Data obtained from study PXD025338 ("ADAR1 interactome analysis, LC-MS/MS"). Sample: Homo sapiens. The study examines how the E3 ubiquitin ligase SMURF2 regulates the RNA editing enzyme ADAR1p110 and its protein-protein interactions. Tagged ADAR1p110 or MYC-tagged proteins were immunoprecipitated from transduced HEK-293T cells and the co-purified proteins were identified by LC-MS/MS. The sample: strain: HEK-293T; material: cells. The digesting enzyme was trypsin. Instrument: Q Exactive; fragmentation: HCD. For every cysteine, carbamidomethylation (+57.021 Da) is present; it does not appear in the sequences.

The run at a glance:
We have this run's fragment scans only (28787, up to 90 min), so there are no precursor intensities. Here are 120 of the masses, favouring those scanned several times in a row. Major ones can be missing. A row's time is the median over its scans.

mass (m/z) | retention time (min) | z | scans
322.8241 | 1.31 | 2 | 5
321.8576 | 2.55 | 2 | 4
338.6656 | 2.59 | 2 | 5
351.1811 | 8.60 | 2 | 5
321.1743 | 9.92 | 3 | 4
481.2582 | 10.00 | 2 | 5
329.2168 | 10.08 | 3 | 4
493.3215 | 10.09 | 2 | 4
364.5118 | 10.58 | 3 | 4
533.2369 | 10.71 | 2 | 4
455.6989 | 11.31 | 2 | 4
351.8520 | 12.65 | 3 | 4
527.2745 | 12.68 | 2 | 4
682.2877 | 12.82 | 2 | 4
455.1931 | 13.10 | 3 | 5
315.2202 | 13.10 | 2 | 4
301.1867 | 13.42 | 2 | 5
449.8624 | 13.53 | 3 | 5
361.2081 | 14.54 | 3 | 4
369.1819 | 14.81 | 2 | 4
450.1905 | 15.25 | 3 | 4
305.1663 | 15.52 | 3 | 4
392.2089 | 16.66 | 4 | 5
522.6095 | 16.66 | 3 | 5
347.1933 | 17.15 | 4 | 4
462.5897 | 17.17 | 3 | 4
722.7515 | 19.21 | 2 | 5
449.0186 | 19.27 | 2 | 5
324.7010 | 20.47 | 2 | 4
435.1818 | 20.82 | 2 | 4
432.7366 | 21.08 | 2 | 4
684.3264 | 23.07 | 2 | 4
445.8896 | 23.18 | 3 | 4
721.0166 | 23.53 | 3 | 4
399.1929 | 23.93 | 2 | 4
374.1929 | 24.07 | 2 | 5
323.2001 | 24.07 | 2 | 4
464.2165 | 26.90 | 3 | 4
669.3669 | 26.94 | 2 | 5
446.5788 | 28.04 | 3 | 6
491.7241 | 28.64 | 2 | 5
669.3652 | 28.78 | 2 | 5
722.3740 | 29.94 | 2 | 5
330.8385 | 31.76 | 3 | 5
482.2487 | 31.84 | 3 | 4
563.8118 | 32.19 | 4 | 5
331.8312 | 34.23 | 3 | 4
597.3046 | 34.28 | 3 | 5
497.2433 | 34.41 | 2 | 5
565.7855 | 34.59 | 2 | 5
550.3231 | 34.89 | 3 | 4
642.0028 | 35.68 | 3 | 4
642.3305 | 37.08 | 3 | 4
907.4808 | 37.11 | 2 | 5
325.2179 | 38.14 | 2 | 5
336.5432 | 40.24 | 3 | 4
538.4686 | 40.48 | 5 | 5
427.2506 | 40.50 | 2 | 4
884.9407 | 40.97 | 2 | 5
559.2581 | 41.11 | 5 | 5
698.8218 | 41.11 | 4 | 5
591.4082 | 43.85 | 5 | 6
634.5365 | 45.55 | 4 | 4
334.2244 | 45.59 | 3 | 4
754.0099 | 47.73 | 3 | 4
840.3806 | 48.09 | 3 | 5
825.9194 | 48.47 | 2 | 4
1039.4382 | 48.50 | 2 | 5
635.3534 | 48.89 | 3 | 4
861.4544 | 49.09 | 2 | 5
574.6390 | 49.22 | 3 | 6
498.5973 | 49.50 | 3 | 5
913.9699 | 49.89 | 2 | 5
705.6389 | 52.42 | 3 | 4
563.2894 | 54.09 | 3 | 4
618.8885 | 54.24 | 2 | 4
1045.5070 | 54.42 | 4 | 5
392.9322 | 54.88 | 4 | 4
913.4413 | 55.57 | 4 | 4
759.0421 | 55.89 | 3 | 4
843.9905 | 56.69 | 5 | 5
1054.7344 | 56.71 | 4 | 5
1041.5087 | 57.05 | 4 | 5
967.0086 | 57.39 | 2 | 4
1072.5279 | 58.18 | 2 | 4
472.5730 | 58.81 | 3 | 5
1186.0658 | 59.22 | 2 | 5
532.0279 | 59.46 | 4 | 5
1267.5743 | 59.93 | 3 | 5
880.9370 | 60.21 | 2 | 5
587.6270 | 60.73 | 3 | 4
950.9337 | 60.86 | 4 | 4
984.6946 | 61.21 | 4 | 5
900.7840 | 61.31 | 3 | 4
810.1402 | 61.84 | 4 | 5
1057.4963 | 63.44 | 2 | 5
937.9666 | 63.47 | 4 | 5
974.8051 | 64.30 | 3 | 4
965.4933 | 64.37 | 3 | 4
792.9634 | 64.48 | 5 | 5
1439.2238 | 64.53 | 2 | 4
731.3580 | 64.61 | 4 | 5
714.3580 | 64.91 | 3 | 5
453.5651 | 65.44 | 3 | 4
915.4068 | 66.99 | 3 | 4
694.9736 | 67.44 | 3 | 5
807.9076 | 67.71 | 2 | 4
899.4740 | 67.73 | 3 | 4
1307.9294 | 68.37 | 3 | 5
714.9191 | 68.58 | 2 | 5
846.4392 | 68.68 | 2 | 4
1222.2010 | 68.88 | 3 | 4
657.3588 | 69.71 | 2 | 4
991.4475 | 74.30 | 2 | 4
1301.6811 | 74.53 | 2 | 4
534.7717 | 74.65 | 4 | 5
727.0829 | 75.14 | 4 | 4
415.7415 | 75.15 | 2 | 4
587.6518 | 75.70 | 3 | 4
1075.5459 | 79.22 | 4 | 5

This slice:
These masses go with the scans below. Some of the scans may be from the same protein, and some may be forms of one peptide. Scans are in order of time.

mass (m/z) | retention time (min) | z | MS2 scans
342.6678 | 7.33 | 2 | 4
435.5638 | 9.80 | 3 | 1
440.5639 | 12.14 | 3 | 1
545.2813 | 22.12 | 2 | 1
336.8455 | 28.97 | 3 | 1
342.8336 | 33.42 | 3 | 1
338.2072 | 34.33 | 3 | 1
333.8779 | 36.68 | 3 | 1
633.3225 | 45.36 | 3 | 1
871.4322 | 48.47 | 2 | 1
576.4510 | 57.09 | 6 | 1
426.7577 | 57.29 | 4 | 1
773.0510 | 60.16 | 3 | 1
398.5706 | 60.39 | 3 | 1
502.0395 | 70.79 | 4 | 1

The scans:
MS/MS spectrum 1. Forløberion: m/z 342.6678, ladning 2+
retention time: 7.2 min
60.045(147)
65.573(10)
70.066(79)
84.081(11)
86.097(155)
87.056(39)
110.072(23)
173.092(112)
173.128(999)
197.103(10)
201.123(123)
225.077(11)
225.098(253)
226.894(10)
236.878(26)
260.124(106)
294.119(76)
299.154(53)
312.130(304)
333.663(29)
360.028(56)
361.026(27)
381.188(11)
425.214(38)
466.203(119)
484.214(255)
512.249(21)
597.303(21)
Top hit: unassigned

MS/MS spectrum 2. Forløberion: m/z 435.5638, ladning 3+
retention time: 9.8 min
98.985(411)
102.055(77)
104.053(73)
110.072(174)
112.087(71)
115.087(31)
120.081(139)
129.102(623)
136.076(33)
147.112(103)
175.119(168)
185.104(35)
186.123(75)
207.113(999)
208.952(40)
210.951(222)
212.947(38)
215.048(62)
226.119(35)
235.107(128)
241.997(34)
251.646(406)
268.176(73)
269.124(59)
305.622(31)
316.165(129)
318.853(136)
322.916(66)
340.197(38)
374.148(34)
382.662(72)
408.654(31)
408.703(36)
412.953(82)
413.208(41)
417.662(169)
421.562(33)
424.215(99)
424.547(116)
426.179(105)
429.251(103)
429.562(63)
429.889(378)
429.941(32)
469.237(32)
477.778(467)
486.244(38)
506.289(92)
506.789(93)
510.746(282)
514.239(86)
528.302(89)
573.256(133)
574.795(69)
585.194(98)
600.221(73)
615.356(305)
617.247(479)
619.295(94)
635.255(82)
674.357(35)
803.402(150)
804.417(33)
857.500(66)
Top hit: KRPYEENRGR
Reliability: fairly high
Ion assignments:
98.985(411) "?"
102.055(77) "immonium E"
104.053(73) "?"
110.072(174) "?"
112.087(71) "immonium R-NH3"
115.087(31) "?"
120.081(139) "?"
129.102(623) "?"
136.076(33) "immonium Y"
147.112(103) "?"
175.119(168) "y1"
185.104(35) "?"
186.123(75) "?"
207.113(999) "?"
208.952(40) "?"
210.951(222) "?"
212.947(38) "?"
215.048(62) "?"
226.119(35) "?"
235.107(128) "?"
241.997(34) "?"
251.646(406) "y4++"
268.176(73) "b2-NH3"
269.124(59) "?"
305.622(31) "?"
316.165(129) "y5++"
318.853(136) "?"
322.916(66) "?"
340.197(38) "?"
374.148(34) "?"
382.662(72) "?"
408.654(31) "?"
408.703(36) "?"
412.953(82) "?"
413.208(41) "?"
417.662(169) "?"
421.562(33) "?"
424.215(99) "?"
424.547(116) "?"
426.179(105) "?"
429.251(103) "?"
429.562(63) "precursor-H2O+++"
429.889(378) "precursor-NH3+++"
429.941(32) "?"
469.237(32) "?"
477.778(467) "?"
486.244(38) "?"
506.289(92) "?"
506.789(93) "?"
510.746(282) "y8++"
514.239(86) "?"
528.302(89) "b4-NH3"
573.256(133) "?"
574.795(69) "?"
585.194(98) "?"
600.221(73) "?"
615.356(305) "?"
617.247(479) "?"
619.295(94) "?"
635.255(82) "?"
674.357(35) "b5"
803.402(150) "b6"
804.417(33) "?"
857.500(66) "?"

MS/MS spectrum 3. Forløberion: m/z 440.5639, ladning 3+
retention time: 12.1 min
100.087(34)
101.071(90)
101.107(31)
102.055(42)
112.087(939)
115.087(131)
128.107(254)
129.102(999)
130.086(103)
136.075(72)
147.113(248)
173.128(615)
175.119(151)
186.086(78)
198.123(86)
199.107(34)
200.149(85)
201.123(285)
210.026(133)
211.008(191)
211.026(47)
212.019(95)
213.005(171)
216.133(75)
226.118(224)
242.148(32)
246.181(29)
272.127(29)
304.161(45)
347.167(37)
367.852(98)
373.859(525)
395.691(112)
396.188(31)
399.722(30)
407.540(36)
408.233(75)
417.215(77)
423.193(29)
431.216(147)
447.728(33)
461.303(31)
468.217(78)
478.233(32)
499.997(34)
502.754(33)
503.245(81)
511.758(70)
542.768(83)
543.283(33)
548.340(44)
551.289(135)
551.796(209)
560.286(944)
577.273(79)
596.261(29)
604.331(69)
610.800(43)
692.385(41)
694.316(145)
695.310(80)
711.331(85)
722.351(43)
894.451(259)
Top hit: VTPQSDGSSSKVK
Reliability: high
Ion assignments:
100.087(34) "?"
101.071(90) "immonium Q"
101.107(31) "immonium K"
102.055(42) "?"
112.087(939) "?"
115.087(131) "?"
128.107(254) "?"
129.102(999) "y1-H2O"
130.086(103) "y1-NH3"
136.075(72) "?"
147.113(248) "y1"
173.128(615) "a2"
175.119(151) "?"
186.086(78) "?"
198.123(86) "?"
199.107(34) "?"
200.149(85) "?"
201.123(285) "b2"
210.026(133) "?"
211.008(191) "?"
211.026(47) "?"
212.019(95) "?"
213.005(171) "?"
216.133(75) "?"
226.118(224) "?"
242.148(32) "?"
246.181(29) "y2"
272.127(29) "?"
304.161(45) "?"
347.167(37) "?"
367.852(98) "?"
373.859(525) "y11+++"
395.691(112) "?"
396.188(31) "?"
399.722(30) "?"
407.540(36) "y12+++"
408.233(75) "?"
417.215(77) "?"
423.193(29) "?"
431.216(147) "?"
447.728(33) "y9++"
461.303(31) "y4"
468.217(78) "?"
478.233(32) "?"
499.997(34) "?"
502.754(33) "y10-H2O++"
503.245(81) "y10-NH3++"
511.758(70) "y10++"
542.768(83) "?"
543.283(33) "?"
548.340(44) "y5"
551.289(135) "?"
551.796(209) "?"
560.286(944) "y11++"
577.273(79) "?"
596.261(29) "?"
604.331(69) "?"
610.800(43) "y12++"
692.385(41) "y7"
694.316(145) "?"
695.310(80) "?"
711.331(85) "?"
722.351(43) "?"
894.451(259) "y9"

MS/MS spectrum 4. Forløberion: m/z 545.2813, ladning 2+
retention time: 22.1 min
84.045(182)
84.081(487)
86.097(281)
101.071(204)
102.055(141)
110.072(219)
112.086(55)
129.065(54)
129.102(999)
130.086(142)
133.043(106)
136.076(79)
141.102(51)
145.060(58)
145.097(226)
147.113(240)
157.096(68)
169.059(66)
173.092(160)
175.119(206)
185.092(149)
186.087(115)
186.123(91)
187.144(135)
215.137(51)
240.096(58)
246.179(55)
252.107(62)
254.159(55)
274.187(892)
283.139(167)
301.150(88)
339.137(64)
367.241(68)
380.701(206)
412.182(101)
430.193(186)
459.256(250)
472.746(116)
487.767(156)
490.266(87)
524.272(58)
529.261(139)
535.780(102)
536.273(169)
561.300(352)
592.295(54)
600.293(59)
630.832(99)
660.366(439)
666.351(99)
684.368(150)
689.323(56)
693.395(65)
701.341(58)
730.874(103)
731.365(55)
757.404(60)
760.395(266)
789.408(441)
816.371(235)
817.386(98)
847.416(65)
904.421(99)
Top hit: N(+0.98)GKEVATDVR
Reliability: high
Ion assignments:
84.045(182) "immonium E-H2O"
84.081(487) "immonium K-NH3"
86.097(281) "?"
101.071(204) "?"
102.055(141) "immonium E"
110.072(219) "?"
112.086(55) "immonium R-NH3"
129.065(54) "?"
129.102(999) "?"
130.086(142) "?"
133.043(106) "?"
136.076(79) "?"
141.102(51) "?"
145.060(58) "a2"
145.097(226) "?"
147.113(240) "?"
157.096(68) "?"
169.059(66) "?"
173.092(160) "?"
175.119(206) "y1"
185.092(149) "?"
186.087(115) "?"
186.123(91) "?"
187.144(135) "?"
215.137(51) "?"
240.096(58) "?"
246.179(55) "?"
252.107(62) "?"
254.159(55) "?"
274.187(892) "y2"
283.139(167) "b3-H2O"
301.150(88) "b3"
339.137(64) "?"
367.241(68) "?"
380.701(206) "?"
412.182(101) "b4-H2O"
430.193(186) "b4"
459.256(250) "y8++"
472.746(116) "?"
487.767(156) "y9++"
490.266(87) "y4"
524.272(58) "?"
529.261(139) "b5"
535.780(102) "?"
536.273(169) "precursor-H2O++"
561.300(352) "y5"
592.295(54) "?"
600.293(59) "b6"
630.832(99) "?"
660.366(439) "y6"
666.351(99) "?"
684.368(150) "?"
689.323(56) "?"
693.395(65) "?"
701.341(58) "b7"
730.874(103) "?"
731.365(55) "?"
757.404(60) "?"
760.395(266) "?"
789.408(441) "y7"
816.371(235) "b8"
817.386(98) "?"
847.416(65) "?"
904.421(99) "?"

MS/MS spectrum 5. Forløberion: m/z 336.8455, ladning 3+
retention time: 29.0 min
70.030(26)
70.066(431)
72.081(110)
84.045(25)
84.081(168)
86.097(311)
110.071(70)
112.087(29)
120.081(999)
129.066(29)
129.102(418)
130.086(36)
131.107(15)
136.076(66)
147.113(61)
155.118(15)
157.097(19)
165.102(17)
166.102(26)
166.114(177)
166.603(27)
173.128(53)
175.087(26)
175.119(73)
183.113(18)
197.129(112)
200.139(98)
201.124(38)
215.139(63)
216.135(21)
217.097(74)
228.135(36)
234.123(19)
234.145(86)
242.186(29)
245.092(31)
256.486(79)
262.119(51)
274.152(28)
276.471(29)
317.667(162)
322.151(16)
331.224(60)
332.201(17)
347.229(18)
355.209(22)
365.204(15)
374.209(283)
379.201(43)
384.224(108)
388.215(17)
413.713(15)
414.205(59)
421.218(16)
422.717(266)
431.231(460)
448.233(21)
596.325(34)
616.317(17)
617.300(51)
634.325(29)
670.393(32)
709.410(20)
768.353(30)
Top hit: FNISTDRR
Reliability: high
Ion assignments:
70.030(26) "?"
70.066(431) "?"
72.081(110) "?"
84.045(25) "?"
84.081(168) "?"
86.097(311) "immonium L/I"
110.071(70) "?"
112.087(29) "immonium R-NH3"
120.081(999) "immonium F"
129.066(29) "?"
129.102(418) "?"
130.086(36) "?"
131.107(15) "?"
136.076(66) "?"
147.113(61) "?"
155.118(15) "?"
157.097(19) "?"
165.102(17) "?"
166.102(26) "?"
166.114(177) "y2++"
166.603(27) "?"
173.128(53) "int IS-CO"
175.087(26) "?"
175.119(73) "y1"
183.113(18) "int IS-H2O"
197.129(112) "?"
200.139(98) "int NI-CO"
201.124(38) "int IS"
215.139(63) "?"
216.135(21) "?"
217.097(74) "?"
228.135(36) "int NI"
234.123(19) "a2"
234.145(86) "?"
242.186(29) "?"
245.092(31) "b2-NH3"
256.486(79) "?"
262.119(51) "b2"
274.152(28) "y4++"
276.471(29) "?"
317.667(162) "y5++"
322.151(16) "?"
331.224(60) "y2"
332.201(17) "?"
347.229(18) "?"
355.209(22) "?"
365.204(15) "y6-H2O++"
374.209(283) "y6++"
379.201(43) "?"
384.224(108) "?"
388.215(17) "?"
413.713(15) "?"
414.205(59) "?"
421.218(16) "?"
422.717(266) "y7-NH3++"
431.231(460) "y7++"
448.233(21) "?"
596.325(34) "?"
616.317(17) "y5-H2O"
617.300(51) "y5-NH3"
634.325(29) "y5"
670.393(32) "?"
709.410(20) "?"
768.353(30) "?"

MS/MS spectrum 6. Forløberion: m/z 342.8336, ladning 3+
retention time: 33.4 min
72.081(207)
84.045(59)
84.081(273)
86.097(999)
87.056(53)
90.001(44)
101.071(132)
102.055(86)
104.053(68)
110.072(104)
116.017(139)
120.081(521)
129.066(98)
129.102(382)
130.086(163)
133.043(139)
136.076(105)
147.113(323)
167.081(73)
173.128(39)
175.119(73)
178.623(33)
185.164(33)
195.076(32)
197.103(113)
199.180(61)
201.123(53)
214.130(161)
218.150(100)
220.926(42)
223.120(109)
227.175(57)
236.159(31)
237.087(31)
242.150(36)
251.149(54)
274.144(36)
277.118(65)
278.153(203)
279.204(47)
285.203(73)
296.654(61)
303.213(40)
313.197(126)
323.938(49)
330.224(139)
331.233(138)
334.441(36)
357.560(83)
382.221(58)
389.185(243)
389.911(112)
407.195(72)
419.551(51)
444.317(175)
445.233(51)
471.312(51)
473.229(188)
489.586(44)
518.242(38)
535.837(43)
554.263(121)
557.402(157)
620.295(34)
Top hit: GRVCFEMK
Reliability: high
Ion assignments:
72.081(207) "immonium V"
84.045(59) "immonium E-H2O"
84.081(273) "immonium K-NH3"
86.097(999) "?"
87.056(53) "?"
90.001(44) "?"
101.071(132) "?"
102.055(86) "immonium E"
104.053(68) "immonium M"
110.072(104) "?"
116.017(139) "?"
120.081(521) "immonium F"
129.066(98) "?"
129.102(382) "y1-H2O"
130.086(163) "y1-NH3"
133.043(139) "immonium C(cam)"
136.076(105) "?"
147.113(323) "y1"
167.081(73) "?"
173.128(39) "?"
175.119(73) "?"
178.623(33) "?"
185.164(33) "?"
195.076(32) "?"
197.103(113) "b2-NH3"
199.180(61) "?"
201.123(53) "?"
214.130(161) "b2"
218.150(100) "?"
220.926(42) "?"
223.120(109) "?"
227.175(57) "?"
236.159(31) "?"
237.087(31) "?"
242.150(36) "?"
251.149(54) "?"
274.144(36) "?"
277.118(65) "?"
278.153(203) "y2"
279.204(47) "?"
285.203(73) "a3"
296.654(61) "?"
303.213(40) "?"
313.197(126) "b3"
323.938(49) "?"
330.224(139) "?"
331.233(138) "?"
334.441(36) "?"
357.560(83) "?"
382.221(58) "?"
389.185(243) "y3-H2O"
389.911(112) "?"
407.195(72) "y3"
419.551(51) "?"
444.317(175) "?"
445.233(51) "a4"
471.312(51) "?"
473.229(188) "b4"
489.586(44) "?"
518.242(38) "?"
535.837(43) "?"
554.263(121) "y4"
557.402(157) "?"
620.295(34) "b5"
Probably mixed in: GAIILAK, charge 2, m/z 343.23; its peaks: 129.066: b2; 218.150: y2; 242.150: b3; 331.233: y3; 444.317: y4; 557.402: y5

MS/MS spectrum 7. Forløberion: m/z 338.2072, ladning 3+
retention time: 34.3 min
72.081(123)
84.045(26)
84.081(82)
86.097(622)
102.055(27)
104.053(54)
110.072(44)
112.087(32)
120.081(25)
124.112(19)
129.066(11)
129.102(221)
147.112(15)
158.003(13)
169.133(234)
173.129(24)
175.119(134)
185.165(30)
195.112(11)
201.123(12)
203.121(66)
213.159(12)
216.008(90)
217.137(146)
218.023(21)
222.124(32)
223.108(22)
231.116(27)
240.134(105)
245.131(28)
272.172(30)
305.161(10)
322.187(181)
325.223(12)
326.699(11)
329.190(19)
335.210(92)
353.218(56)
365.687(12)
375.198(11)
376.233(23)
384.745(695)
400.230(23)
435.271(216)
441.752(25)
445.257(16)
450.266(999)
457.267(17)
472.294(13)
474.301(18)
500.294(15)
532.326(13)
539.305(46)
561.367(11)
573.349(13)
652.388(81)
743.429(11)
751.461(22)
Top hit: LMVLRQPR
Reliability: high
Ion assignments:
72.081(123) "immonium V"
84.045(26) "immonium Q-NH3"
84.081(82) "?"
86.097(622) "immonium L/I"
102.055(27) "?"
104.053(54) "immonium M"
110.072(44) "?"
112.087(32) "immonium R-NH3"
120.081(25) "?"
124.112(19) "?"
129.066(11) "?"
129.102(221) "?"
147.112(15) "?"
158.003(13) "?"
169.133(234) "?"
173.129(24) "?"
175.119(134) "y1"
185.165(30) "int VL-CO"
195.112(11) "?"
201.123(12) "?"
203.121(66) "int MV-CO"
213.159(12) "int VL"
216.008(90) "?"
217.137(146) "a2"
218.023(21) "?"
222.124(32) "?"
223.108(22) "?"
231.116(27) "int MV"
240.134(105) "?"
245.131(28) "b2"
272.172(30) "y2"
305.161(10) "?"
322.187(181) "?"
325.223(12) "?"
326.699(11) "y5-NH3++"
329.190(19) "?"
335.210(92) "y5++"
353.218(56) "?"
365.687(12) "?"
375.198(11) "?"
376.233(23) "y6-NH3++"
384.745(695) "y6++"
400.230(23) "y3"
435.271(216) "?"
441.752(25) "y7-NH3++"
445.257(16) "?"
450.266(999) "y7++"
457.267(17) "?"
472.294(13) "?"
474.301(18) "?"
500.294(15) "?"
532.326(13) "?"
539.305(46) "y4-NH3"
561.367(11) "?"
573.349(13) "?"
652.388(81) "y5-NH3"
743.429(11) "?"
751.461(22) "y6-NH3"

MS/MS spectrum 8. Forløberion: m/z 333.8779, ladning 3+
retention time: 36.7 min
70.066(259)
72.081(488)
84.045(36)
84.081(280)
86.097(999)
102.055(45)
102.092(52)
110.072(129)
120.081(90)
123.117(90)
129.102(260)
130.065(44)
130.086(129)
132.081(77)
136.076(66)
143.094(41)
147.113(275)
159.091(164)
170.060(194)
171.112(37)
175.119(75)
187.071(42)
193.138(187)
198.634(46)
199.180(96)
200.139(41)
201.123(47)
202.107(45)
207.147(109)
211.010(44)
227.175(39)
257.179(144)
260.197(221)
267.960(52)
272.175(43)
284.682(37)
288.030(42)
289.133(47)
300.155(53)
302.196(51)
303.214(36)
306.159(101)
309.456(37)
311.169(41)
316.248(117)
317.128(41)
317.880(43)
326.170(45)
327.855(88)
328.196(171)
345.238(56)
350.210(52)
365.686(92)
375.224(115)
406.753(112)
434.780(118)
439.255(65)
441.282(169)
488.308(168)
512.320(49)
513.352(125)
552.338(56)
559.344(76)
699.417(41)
Top hit: KAQIAIDIK
Reliability: high
Ion assignments:
70.066(259) "?"
72.081(488) "?"
84.045(36) "immonium Q-NH3"
84.081(280) "immonium K-NH3"
86.097(999) "immonium L/I"
102.055(45) "?"
102.092(52) "?"
110.072(129) "?"
120.081(90) "?"
123.117(90) "?"
129.102(260) "y1-H2O"
130.065(44) "?"
130.086(129) "y1-NH3"
132.081(77) "?"
136.076(66) "?"
143.094(41) "?"
147.113(275) "y1"
159.091(164) "?"
170.060(194) "?"
171.112(37) "?"
175.119(75) "?"
187.071(42) "?"
193.138(187) "?"
198.634(46) "?"
199.180(96) "?"
200.139(41) "b2"
201.123(47) "?"
202.107(45) "?"
207.147(109) "?"
211.010(44) "?"
227.175(39) "?"
257.179(144) "?"
260.197(221) "y2"
267.960(52) "?"
272.175(43) "?"
284.682(37) "?"
288.030(42) "?"
289.133(47) "?"
300.155(53) "int AID"
302.196(51) "?"
303.214(36) "?"
306.159(101) "?"
309.456(37) "?"
311.169(41) "b3-NH3"
316.248(117) "?"
317.128(41) "?"
317.880(43) "?"
326.170(45) "?"
327.855(88) "?"
328.196(171) "b3"
345.238(56) "?"
350.210(52) "?"
365.686(92) "?"
375.224(115) "y3"
406.753(112) "?"
434.780(118) "?"
439.255(65) "?"
441.282(169) "b4"
488.308(168) "y4"
512.320(49) "b5"
513.352(125) "?"
552.338(56) "?"
559.344(76) "y5"
699.417(41) "?"

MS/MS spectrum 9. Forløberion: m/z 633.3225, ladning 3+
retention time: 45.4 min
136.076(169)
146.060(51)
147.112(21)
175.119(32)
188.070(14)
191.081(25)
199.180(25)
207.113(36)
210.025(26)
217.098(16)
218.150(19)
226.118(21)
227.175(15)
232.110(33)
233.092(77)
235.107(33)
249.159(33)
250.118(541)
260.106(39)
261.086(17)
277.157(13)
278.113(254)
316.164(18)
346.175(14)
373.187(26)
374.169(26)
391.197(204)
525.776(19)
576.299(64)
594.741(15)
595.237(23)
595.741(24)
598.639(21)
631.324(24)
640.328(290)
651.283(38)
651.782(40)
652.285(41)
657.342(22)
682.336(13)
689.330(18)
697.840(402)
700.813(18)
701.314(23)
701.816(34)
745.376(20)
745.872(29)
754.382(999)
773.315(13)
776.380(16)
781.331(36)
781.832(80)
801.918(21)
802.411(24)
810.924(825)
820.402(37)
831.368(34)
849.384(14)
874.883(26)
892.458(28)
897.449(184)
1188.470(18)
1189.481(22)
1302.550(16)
Top hit: NYILDQTNVYGSAQRR
Reliability: high
Ion assignments:
136.076(169) "immonium Y"
146.060(51) "?"
147.112(21) "?"
175.119(32) "y1"
188.070(14) "?"
191.081(25) "?"
199.180(25) "int IL-CO"
207.113(36) "?"
210.025(26) "?"
217.098(16) "?"
218.150(19) "?"
226.118(21) "?"
227.175(15) "int IL"
232.110(33) "?"
233.092(77) "?"
235.107(33) "?"
249.159(33) "?"
250.118(541) "a2"
260.106(39) "b2-H2O"
261.086(17) "b2-NH3"
277.157(13) "?"
278.113(254) "b2"
316.164(18) "?"
346.175(14) "?"
373.187(26) "b3-H2O"
374.169(26) "b3-NH3"
391.197(204) "b3"
525.776(19) "y9++"
576.299(64) "y10++"
594.741(15) "?"
595.237(23) "?"
595.741(24) "?"
598.639(21) "?"
631.324(24) "y11-H2O++"
640.328(290) "y11++"
651.283(38) "?"
651.782(40) "?"
652.285(41) "?"
657.342(22) "y6-NH3"
682.336(13) "?"
689.330(18) "y12-NH3++"
697.840(402) "y12++"
700.813(18) "?"
701.314(23) "?"
701.816(34) "?"
745.376(20) "y13-H2O++"
745.872(29) "y13-NH3++"
754.382(999) "y13++"
773.315(13) "?"
776.380(16) "?"
781.331(36) "?"
781.832(80) "?"
801.918(21) "y14-H2O++"
802.411(24) "y14-NH3++"
810.924(825) "y14++"
820.402(37) "y7-NH3"
831.368(34) "?"
849.384(14) "?"
874.883(26) "?"
892.458(28) "y15++"
897.449(184) "?"
1188.470(18) "?"
1189.481(22) "?"
1302.550(16) "?"

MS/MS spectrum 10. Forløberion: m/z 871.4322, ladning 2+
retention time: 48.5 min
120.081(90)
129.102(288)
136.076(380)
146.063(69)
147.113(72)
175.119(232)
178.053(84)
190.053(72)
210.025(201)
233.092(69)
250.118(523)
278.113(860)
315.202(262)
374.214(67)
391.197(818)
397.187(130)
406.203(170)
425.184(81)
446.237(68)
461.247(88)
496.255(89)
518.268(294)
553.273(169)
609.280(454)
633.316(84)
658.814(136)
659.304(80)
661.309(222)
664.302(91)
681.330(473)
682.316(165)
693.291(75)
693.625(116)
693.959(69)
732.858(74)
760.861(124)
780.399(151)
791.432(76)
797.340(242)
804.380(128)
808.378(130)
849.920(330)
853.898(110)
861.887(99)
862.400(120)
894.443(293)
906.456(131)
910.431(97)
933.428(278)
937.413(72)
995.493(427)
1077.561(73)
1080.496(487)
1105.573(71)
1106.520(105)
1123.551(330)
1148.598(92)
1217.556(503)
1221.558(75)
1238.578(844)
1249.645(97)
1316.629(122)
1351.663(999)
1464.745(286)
Compared with scan 9, the neutral mass is about 156.10 Da lighter. Recurring here: that scan's b2, b3 and y1.
Top hit: NYILDQTNVYGSAQR
Reliability: high
Ion assignments:
120.081(90) "?"
129.102(288) "?"
136.076(380) "immonium Y"
146.063(69) "?"
147.113(72) "?"
175.119(232) "y1"
178.053(84) "?"
190.053(72) "?"
210.025(201) "?"
233.092(69) "?"
250.118(523) "a2"
278.113(860) "b2"
315.202(262) "?"
374.214(67) "y3"
391.197(818) "b3"
397.187(130) "?"
406.203(170) "?"
425.184(81) "?"
446.237(68) "?"
461.247(88) "y4"
496.255(89) "?"
518.268(294) "y5"
553.273(169) "y10-H2O++"
609.280(454) "?"
633.316(84) "?"
658.814(136) "?"
659.304(80) "?"
661.309(222) "?"
664.302(91) "y6-NH3"
681.330(473) "y6"
682.316(165) "?"
693.291(75) "?"
693.625(116) "?"
693.959(69) "?"
732.858(74) "?"
760.861(124) "?"
780.399(151) "y7"
791.432(76) "?"
797.340(242) "?"
804.380(128) "?"
808.378(130) "?"
849.920(330) "?"
853.898(110) "?"
861.887(99) "?"
862.400(120) "?"
894.443(293) "y8"
906.456(131) "?"
910.431(97) "?"
933.428(278) "?"
937.413(72) "?"
995.493(427) "y9"
1077.561(73) "?"
1080.496(487) "?"
1105.573(71) "?"
1106.520(105) "y10-NH3"
1123.551(330) "y10"
1148.598(92) "?"
1217.556(503) "?"
1221.558(75) "y11-NH3"
1238.578(844) "y11"
1249.645(97) "?"
1316.629(122) "?"
1351.663(999) "y12"
1464.745(286) "y13"

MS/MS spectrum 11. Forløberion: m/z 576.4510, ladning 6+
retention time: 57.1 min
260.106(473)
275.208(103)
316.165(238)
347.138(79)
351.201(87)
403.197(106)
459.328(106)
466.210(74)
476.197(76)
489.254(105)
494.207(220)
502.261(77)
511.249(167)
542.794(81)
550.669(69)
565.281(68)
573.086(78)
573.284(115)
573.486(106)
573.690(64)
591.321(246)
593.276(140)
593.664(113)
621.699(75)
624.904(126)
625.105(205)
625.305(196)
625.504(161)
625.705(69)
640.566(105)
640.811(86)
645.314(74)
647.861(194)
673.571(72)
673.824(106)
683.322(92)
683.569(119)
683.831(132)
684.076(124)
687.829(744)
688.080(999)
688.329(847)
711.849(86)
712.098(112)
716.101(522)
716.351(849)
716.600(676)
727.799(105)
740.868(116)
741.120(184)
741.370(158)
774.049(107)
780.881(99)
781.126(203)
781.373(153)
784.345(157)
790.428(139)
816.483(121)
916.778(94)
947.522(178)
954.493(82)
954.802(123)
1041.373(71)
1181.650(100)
Top hit: FSVCVLGDQQHCDEAKAVDIPHMDIEALKK
Reliability: fairly high
Ion assignments:
260.106(473) "?"
275.208(103) "y2"
316.165(238) "b3-H2O"
347.138(79) "?"
351.201(87) "?"
403.197(106) "?"
459.328(106) "y4"
466.210(74) "a4"
476.197(76) "b4-H2O"
489.254(105) "?"
494.207(220) "b4"
502.261(77) "?"
511.249(167) "?"
542.794(81) "y9++"
550.669(69) "?"
565.281(68) "a5"
573.086(78) "?"
573.284(115) "?"
573.486(106) "?"
573.690(64) "?"
591.321(246) "y10++"
593.276(140) "b5"
593.664(113) "y16+++"
621.699(75) "?"
624.904(126) "?"
625.105(205) "?"
625.305(196) "?"
625.504(161) "?"
625.705(69) "?"
640.566(105) "?"
640.811(86) "?"
645.314(74) "?"
647.861(194) "y11++"
673.571(72) "?"
673.824(106) "?"
683.322(92) "?"
683.569(119) "?"
683.831(132) "?"
684.076(124) "?"
687.829(744) "?"
688.080(999) "?"
688.329(847) "?"
711.849(86) "?"
712.098(112) "?"
716.101(522) "?"
716.351(849) "?"
716.600(676) "?"
727.799(105) "?"
740.868(116) "?"
741.120(184) "?"
741.370(158) "?"
774.049(107) "y20+++"
780.881(99) "?"
781.126(203) "?"
781.373(153) "?"
784.345(157) "?"
790.428(139) "y14++"
816.483(121) "y7"
916.778(94) "y24+++"
947.522(178) "y8"
954.493(82) "?"
954.802(123) "?"
1041.373(71) "?"
1181.650(100) "?"

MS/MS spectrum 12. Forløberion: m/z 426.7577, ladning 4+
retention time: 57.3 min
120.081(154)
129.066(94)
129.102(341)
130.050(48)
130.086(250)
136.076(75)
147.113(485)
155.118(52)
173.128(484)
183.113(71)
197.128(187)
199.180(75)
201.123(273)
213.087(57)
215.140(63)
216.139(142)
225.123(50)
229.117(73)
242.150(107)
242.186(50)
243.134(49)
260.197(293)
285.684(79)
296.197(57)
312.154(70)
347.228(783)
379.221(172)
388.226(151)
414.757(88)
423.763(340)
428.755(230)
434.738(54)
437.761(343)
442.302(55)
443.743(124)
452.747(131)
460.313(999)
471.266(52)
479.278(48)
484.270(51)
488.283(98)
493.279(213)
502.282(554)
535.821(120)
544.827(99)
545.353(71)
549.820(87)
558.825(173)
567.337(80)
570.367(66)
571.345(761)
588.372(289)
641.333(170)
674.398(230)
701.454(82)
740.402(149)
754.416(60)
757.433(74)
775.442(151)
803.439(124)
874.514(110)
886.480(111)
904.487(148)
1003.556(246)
Top hit: RKFLETVELQISLK
Reliability: high
Ion assignments:
120.081(154) "immonium F"
129.066(94) "?"
129.102(341) "y1-H2O"
130.050(48) "?"
130.086(250) "y1-NH3"
136.076(75) "?"
147.113(485) "y1"
155.118(52) "?"
173.128(484) "int TV-CO"
183.113(71) "int TV-H2O"
197.128(187) "?"
199.180(75) "?"
201.123(273) "int TV"
213.087(57) "?"
215.140(63) "int LE-CO"
216.139(142) "?"
225.123(50) "int LE-H2O"
229.117(73) "int VE"
242.150(107) "int LQ"
242.186(50) "y2-H2O"
243.134(49) "int LE"
260.197(293) "y2"
285.684(79) "y5-H2O++"
296.197(57) "?"
312.154(70) "?"
347.228(783) "y3"
379.221(172) "b6-H2O++"
388.226(151) "b6++"
414.757(88) "?"
423.763(340) "?"
428.755(230) "b7-H2O++"
434.738(54) "?"
437.761(343) "b7++"
442.302(55) "y4-H2O"
443.743(124) "?"
452.747(131) "?"
460.313(999) "y4"
471.266(52) "?"
479.278(48) "?"
484.270(51) "?"
488.283(98) "?"
493.279(213) "b8-H2O++"
502.282(554) "b8++"
535.821(120) "?"
544.827(99) "?"
545.353(71) "b4"
549.820(87) "b9-H2O++"
558.825(173) "b9++"
567.337(80) "?"
570.367(66) "?"
571.345(761) "y5-NH3"
588.372(289) "y5"
641.333(170) "?"
674.398(230) "b5"
701.454(82) "y6"
740.402(149) "?"
754.416(60) "?"
757.433(74) "b6-H2O"
775.442(151) "b6"
803.439(124) "?"
874.514(110) "b7"
886.480(111) "?"
904.487(148) "?"
1003.556(246) "b8"

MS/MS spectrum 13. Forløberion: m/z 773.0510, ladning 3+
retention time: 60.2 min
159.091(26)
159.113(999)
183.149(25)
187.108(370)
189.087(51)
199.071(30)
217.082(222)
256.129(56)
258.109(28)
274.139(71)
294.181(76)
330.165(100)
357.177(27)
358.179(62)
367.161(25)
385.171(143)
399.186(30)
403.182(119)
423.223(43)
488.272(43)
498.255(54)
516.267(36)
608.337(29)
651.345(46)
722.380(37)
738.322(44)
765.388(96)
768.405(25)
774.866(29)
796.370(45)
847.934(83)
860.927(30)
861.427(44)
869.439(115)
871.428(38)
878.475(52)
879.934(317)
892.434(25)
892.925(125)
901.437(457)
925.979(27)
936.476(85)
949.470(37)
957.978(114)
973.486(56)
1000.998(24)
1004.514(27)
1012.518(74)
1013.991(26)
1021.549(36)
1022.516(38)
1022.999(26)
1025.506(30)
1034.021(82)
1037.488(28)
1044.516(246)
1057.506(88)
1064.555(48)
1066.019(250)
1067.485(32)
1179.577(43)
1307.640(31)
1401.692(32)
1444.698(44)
Top hit: SVSELPIM(+15.99)HQDWLNGK(+43.01)EFK
Reliability: fairly high
Ion assignments:
159.091(26) "immonium W"
159.113(999) "a2"
183.149(25) "?"
187.108(370) "b2"
189.087(51) "int SE-CO"
199.071(30) "int SE-H2O"
217.082(222) "int SE"
256.129(56) "b3-H2O"
258.109(28) "?"
274.139(71) "b3"
294.181(76) "y2"
330.165(100) "int SEL"
357.177(27) "?"
358.179(62) "int PIM(+15.99)"
367.161(25) "?"
385.171(143) "b4-H2O"
399.186(30) "?"
403.182(119) "b4"
423.223(43) "y3"
488.272(43) "a5"
498.255(54) "b5-H2O"
516.267(36) "b5"
608.337(29) "?"
651.345(46) "y5"
722.380(37) "?"
738.322(44) "int PIM(+15.99)HQD"
765.388(96) "y6"
768.405(25) "?"
774.866(29) "?"
796.370(45) "y12++"
847.934(83) "?"
860.927(30) "?"
861.427(44) "?"
869.439(115) "y14-CH4SO++"
871.428(38) "?"
878.475(52) "y7"
879.934(317) "?"
892.434(25) "y14-H2O++"
892.925(125) "y14-NH3++"
901.437(457) "y14++"
925.979(27) "y15-CH4SO++"
936.476(85) "?"
949.470(37) "y15-NH3++"
957.978(114) "y15++"
973.486(56) "?"
1000.998(24) "?"
1004.514(27) "?"
1012.518(74) "?"
1013.991(26) "y16-NH3++"
1021.549(36) "?"
1022.516(38) "?"
1022.999(26) "?"
1025.506(30) "?"
1034.021(82) "y17-CH4SO++"
1037.488(28) "?"
1044.516(246) "?"
1057.506(88) "y17-NH3++"
1064.555(48) "y8"
1066.019(250) "y17++"
1067.485(32) "?"
1179.577(43) "y9"
1307.640(31) "y10"
1401.692(32) "?"
1444.698(44) "y11"

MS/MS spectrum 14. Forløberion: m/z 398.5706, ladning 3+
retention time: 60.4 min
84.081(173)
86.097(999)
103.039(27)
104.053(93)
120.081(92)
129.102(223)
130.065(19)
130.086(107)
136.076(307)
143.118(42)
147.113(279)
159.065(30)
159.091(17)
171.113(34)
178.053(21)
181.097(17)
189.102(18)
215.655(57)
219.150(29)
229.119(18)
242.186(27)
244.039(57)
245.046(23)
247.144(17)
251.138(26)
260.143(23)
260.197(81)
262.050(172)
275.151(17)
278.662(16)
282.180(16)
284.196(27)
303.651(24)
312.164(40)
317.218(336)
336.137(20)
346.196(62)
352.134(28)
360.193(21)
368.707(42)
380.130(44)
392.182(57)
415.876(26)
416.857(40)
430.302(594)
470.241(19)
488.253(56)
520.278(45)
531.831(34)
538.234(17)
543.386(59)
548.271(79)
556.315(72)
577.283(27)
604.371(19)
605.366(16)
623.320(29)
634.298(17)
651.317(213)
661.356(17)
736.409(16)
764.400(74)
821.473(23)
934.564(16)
Top hit: MKLDYILGLK
Reliability: high
Ion assignments:
84.081(173) "immonium K-NH3"
86.097(999) "immonium L/I"
103.039(27) "?"
104.053(93) "immonium M"
120.081(92) "?"
129.102(223) "y1-H2O"
130.065(19) "?"
130.086(107) "y1-NH3"
136.076(307) "immonium Y"
143.118(42) "int LG-CO"
147.113(279) "y1"
159.065(30) "?"
159.091(17) "?"
171.113(34) "int LG"
178.053(21) "?"
181.097(17) "?"
189.102(18) "?"
215.655(57) "y4++"
219.150(29) "?"
229.119(18) "int LD"
242.186(27) "y2-H2O"
244.039(57) "?"
245.046(23) "?"
247.144(17) "?"
251.138(26) "?"
260.143(23) "b2"
260.197(81) "y2"
262.050(172) "?"
275.151(17) "?"
278.662(16) "?"
282.180(16) "?"
284.196(27) "int ILG"
303.651(24) "?"
312.164(40) "?"
317.218(336) "y3"
336.137(20) "?"
346.196(62) "?"
352.134(28) "?"
360.193(21) "?"
368.707(42) "?"
380.130(44) "?"
392.182(57) "int LDY"
415.876(26) "?"
416.857(40) "?"
430.302(594) "y4"
470.241(19) "b4-H2O"
488.253(56) "b4"
520.278(45) "int KLDY"
531.831(34) "y9++"
538.234(17) "?"
543.386(59) "y5"
548.271(79) "?"
556.315(72) "?"
577.283(27) "?"
604.371(19) "?"
605.366(16) "?"
623.320(29) "a5"
634.298(17) "?"
651.317(213) "b5"
661.356(17) "?"
736.409(16) "a6"
764.400(74) "b6"
821.473(23) "y7"
934.564(16) "y8"

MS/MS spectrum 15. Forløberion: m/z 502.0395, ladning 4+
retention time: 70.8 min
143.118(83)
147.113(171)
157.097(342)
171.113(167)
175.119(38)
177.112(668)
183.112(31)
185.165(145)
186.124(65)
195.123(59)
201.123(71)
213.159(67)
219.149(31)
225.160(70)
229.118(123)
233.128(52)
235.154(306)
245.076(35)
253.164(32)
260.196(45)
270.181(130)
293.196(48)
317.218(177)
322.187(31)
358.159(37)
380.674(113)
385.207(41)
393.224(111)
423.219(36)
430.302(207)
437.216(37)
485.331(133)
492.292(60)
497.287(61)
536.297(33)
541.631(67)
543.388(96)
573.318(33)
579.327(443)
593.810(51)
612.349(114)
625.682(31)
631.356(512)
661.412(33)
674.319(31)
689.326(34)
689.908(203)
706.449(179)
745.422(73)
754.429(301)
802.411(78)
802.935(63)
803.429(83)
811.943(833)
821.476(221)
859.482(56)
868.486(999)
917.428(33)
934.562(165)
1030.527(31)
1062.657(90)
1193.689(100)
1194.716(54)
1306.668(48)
Against scan 14, this peptide measures about 811.44 Da heavier. Recurring here: that scan's y1, y2, y3, y4, y5, y7 and y8.
Top hit: IGVLDEGKMKLDYILGLK
Reliability: high
Ion assignments:
143.118(83) "a2"
147.113(171) "y1"
157.097(342) "int GV"
171.113(167) "b2"
175.119(38) "?"
177.112(668) "?"
183.112(31) "?"
185.165(145) "int VL-CO"
186.124(65) "int GK"
195.123(59) "?"
201.123(71) "int LD-CO"
213.159(67) "int VL"
219.149(31) "?"
225.160(70) "?"
229.118(123) "int LD"
233.128(52) "?"
235.154(306) "?"
245.076(35) "int DE"
253.164(32) "?"
260.196(45) "y2"
270.181(130) "b3"
293.196(48) "?"
317.218(177) "y3"
322.187(31) "?"
358.159(37) "int LDE"
380.674(113) "?"
385.207(41) "int GVLD"
393.224(111) "?"
423.219(36) "?"
430.302(207) "y4"
437.216(37) "?"
485.331(133) "?"
492.292(60) "?"
497.287(61) "?"
536.297(33) "b10++"
541.631(67) "y14+++"
543.388(96) "y5"
573.318(33) "?"
579.327(443) "y15+++"
593.810(51) "?"
612.349(114) "y16+++"
625.682(31) "?"
631.356(512) "y17+++"
661.412(33) "?"
674.319(31) "?"
689.326(34) "?"
689.908(203) "y12++"
706.449(179) "y6"
745.422(73) "y13-H2O++"
754.429(301) "y13++"
802.411(78) "?"
802.935(63) "y14-H2O++"
803.429(83) "y14-NH3++"
811.943(833) "y14++"
821.476(221) "y7"
859.482(56) "y15-H2O++"
868.486(999) "y15++"
917.428(33) "?"
934.562(165) "y8"
1030.527(31) "?"
1062.657(90) "y9"
1193.689(100) "y10"
1194.716(54) "?"
1306.668(48) "?"

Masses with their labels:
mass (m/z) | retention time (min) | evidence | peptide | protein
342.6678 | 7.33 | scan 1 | unknown | -
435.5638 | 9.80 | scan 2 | KRPYEENRGR | HNRNPUL1
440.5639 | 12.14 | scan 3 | VTPQSDGSSSKVK | HSPA4
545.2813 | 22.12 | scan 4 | N(+0.98)GKEVATDVR | CSDE1
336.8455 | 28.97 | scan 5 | FNISTDRR | CSDE1
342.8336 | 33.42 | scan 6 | GRVCFEMK | HNRNPUL1
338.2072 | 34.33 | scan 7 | LMVLRQPR | CSDE1
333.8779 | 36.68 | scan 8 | KAQIAIDIK | MTREX
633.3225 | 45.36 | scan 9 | NYILDQTNVYGSAQRR | HNRNPUL1
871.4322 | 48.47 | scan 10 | NYILDQTNVYGSAQR | HNRNPUL1
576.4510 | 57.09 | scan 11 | FSVCVLGDQQHCDEAKAVDIPHMDIEALKK | RPL10A
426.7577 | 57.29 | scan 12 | RKFLETVELQISLK | RPL10A
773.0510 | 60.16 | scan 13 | SVSELPIM(+15.99)HQDWLNGK(+43.01)EFK | -
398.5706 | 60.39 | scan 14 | MKLDYILGLK | RPS9
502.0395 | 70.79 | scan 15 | IGVLDEGKMKLDYILGLK | RPS9

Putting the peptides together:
- Scans 2, 6, 9 and 10: 4 peptides of Heterogeneous nuclear ribonucleoprotein U-like protein 1 (HNRNPUL1, Q9BUJ2). These scans cover residues 172-181, 255-262 and 501-516 of its 856 residues.
- Scans 4, 5 and 7: 3 peptides of Cold shock domain-containing protein E1 (CSDE1, O75534). These scans cover residues 237-246, 318-325 and 770-777 of its 798 residues.
- Scans 11 and 12: 2 peptides of Large ribosomal subunit protein uL1 (RPL10A, P62906). These scans cover residues 26-39 and 63-92 of its 217 residues.
- Scans 14 and 15: 2 peptides of Small ribosomal subunit protein uS4 (RPS9, P46781). These scans cover residues 84-101 of its 194 residues.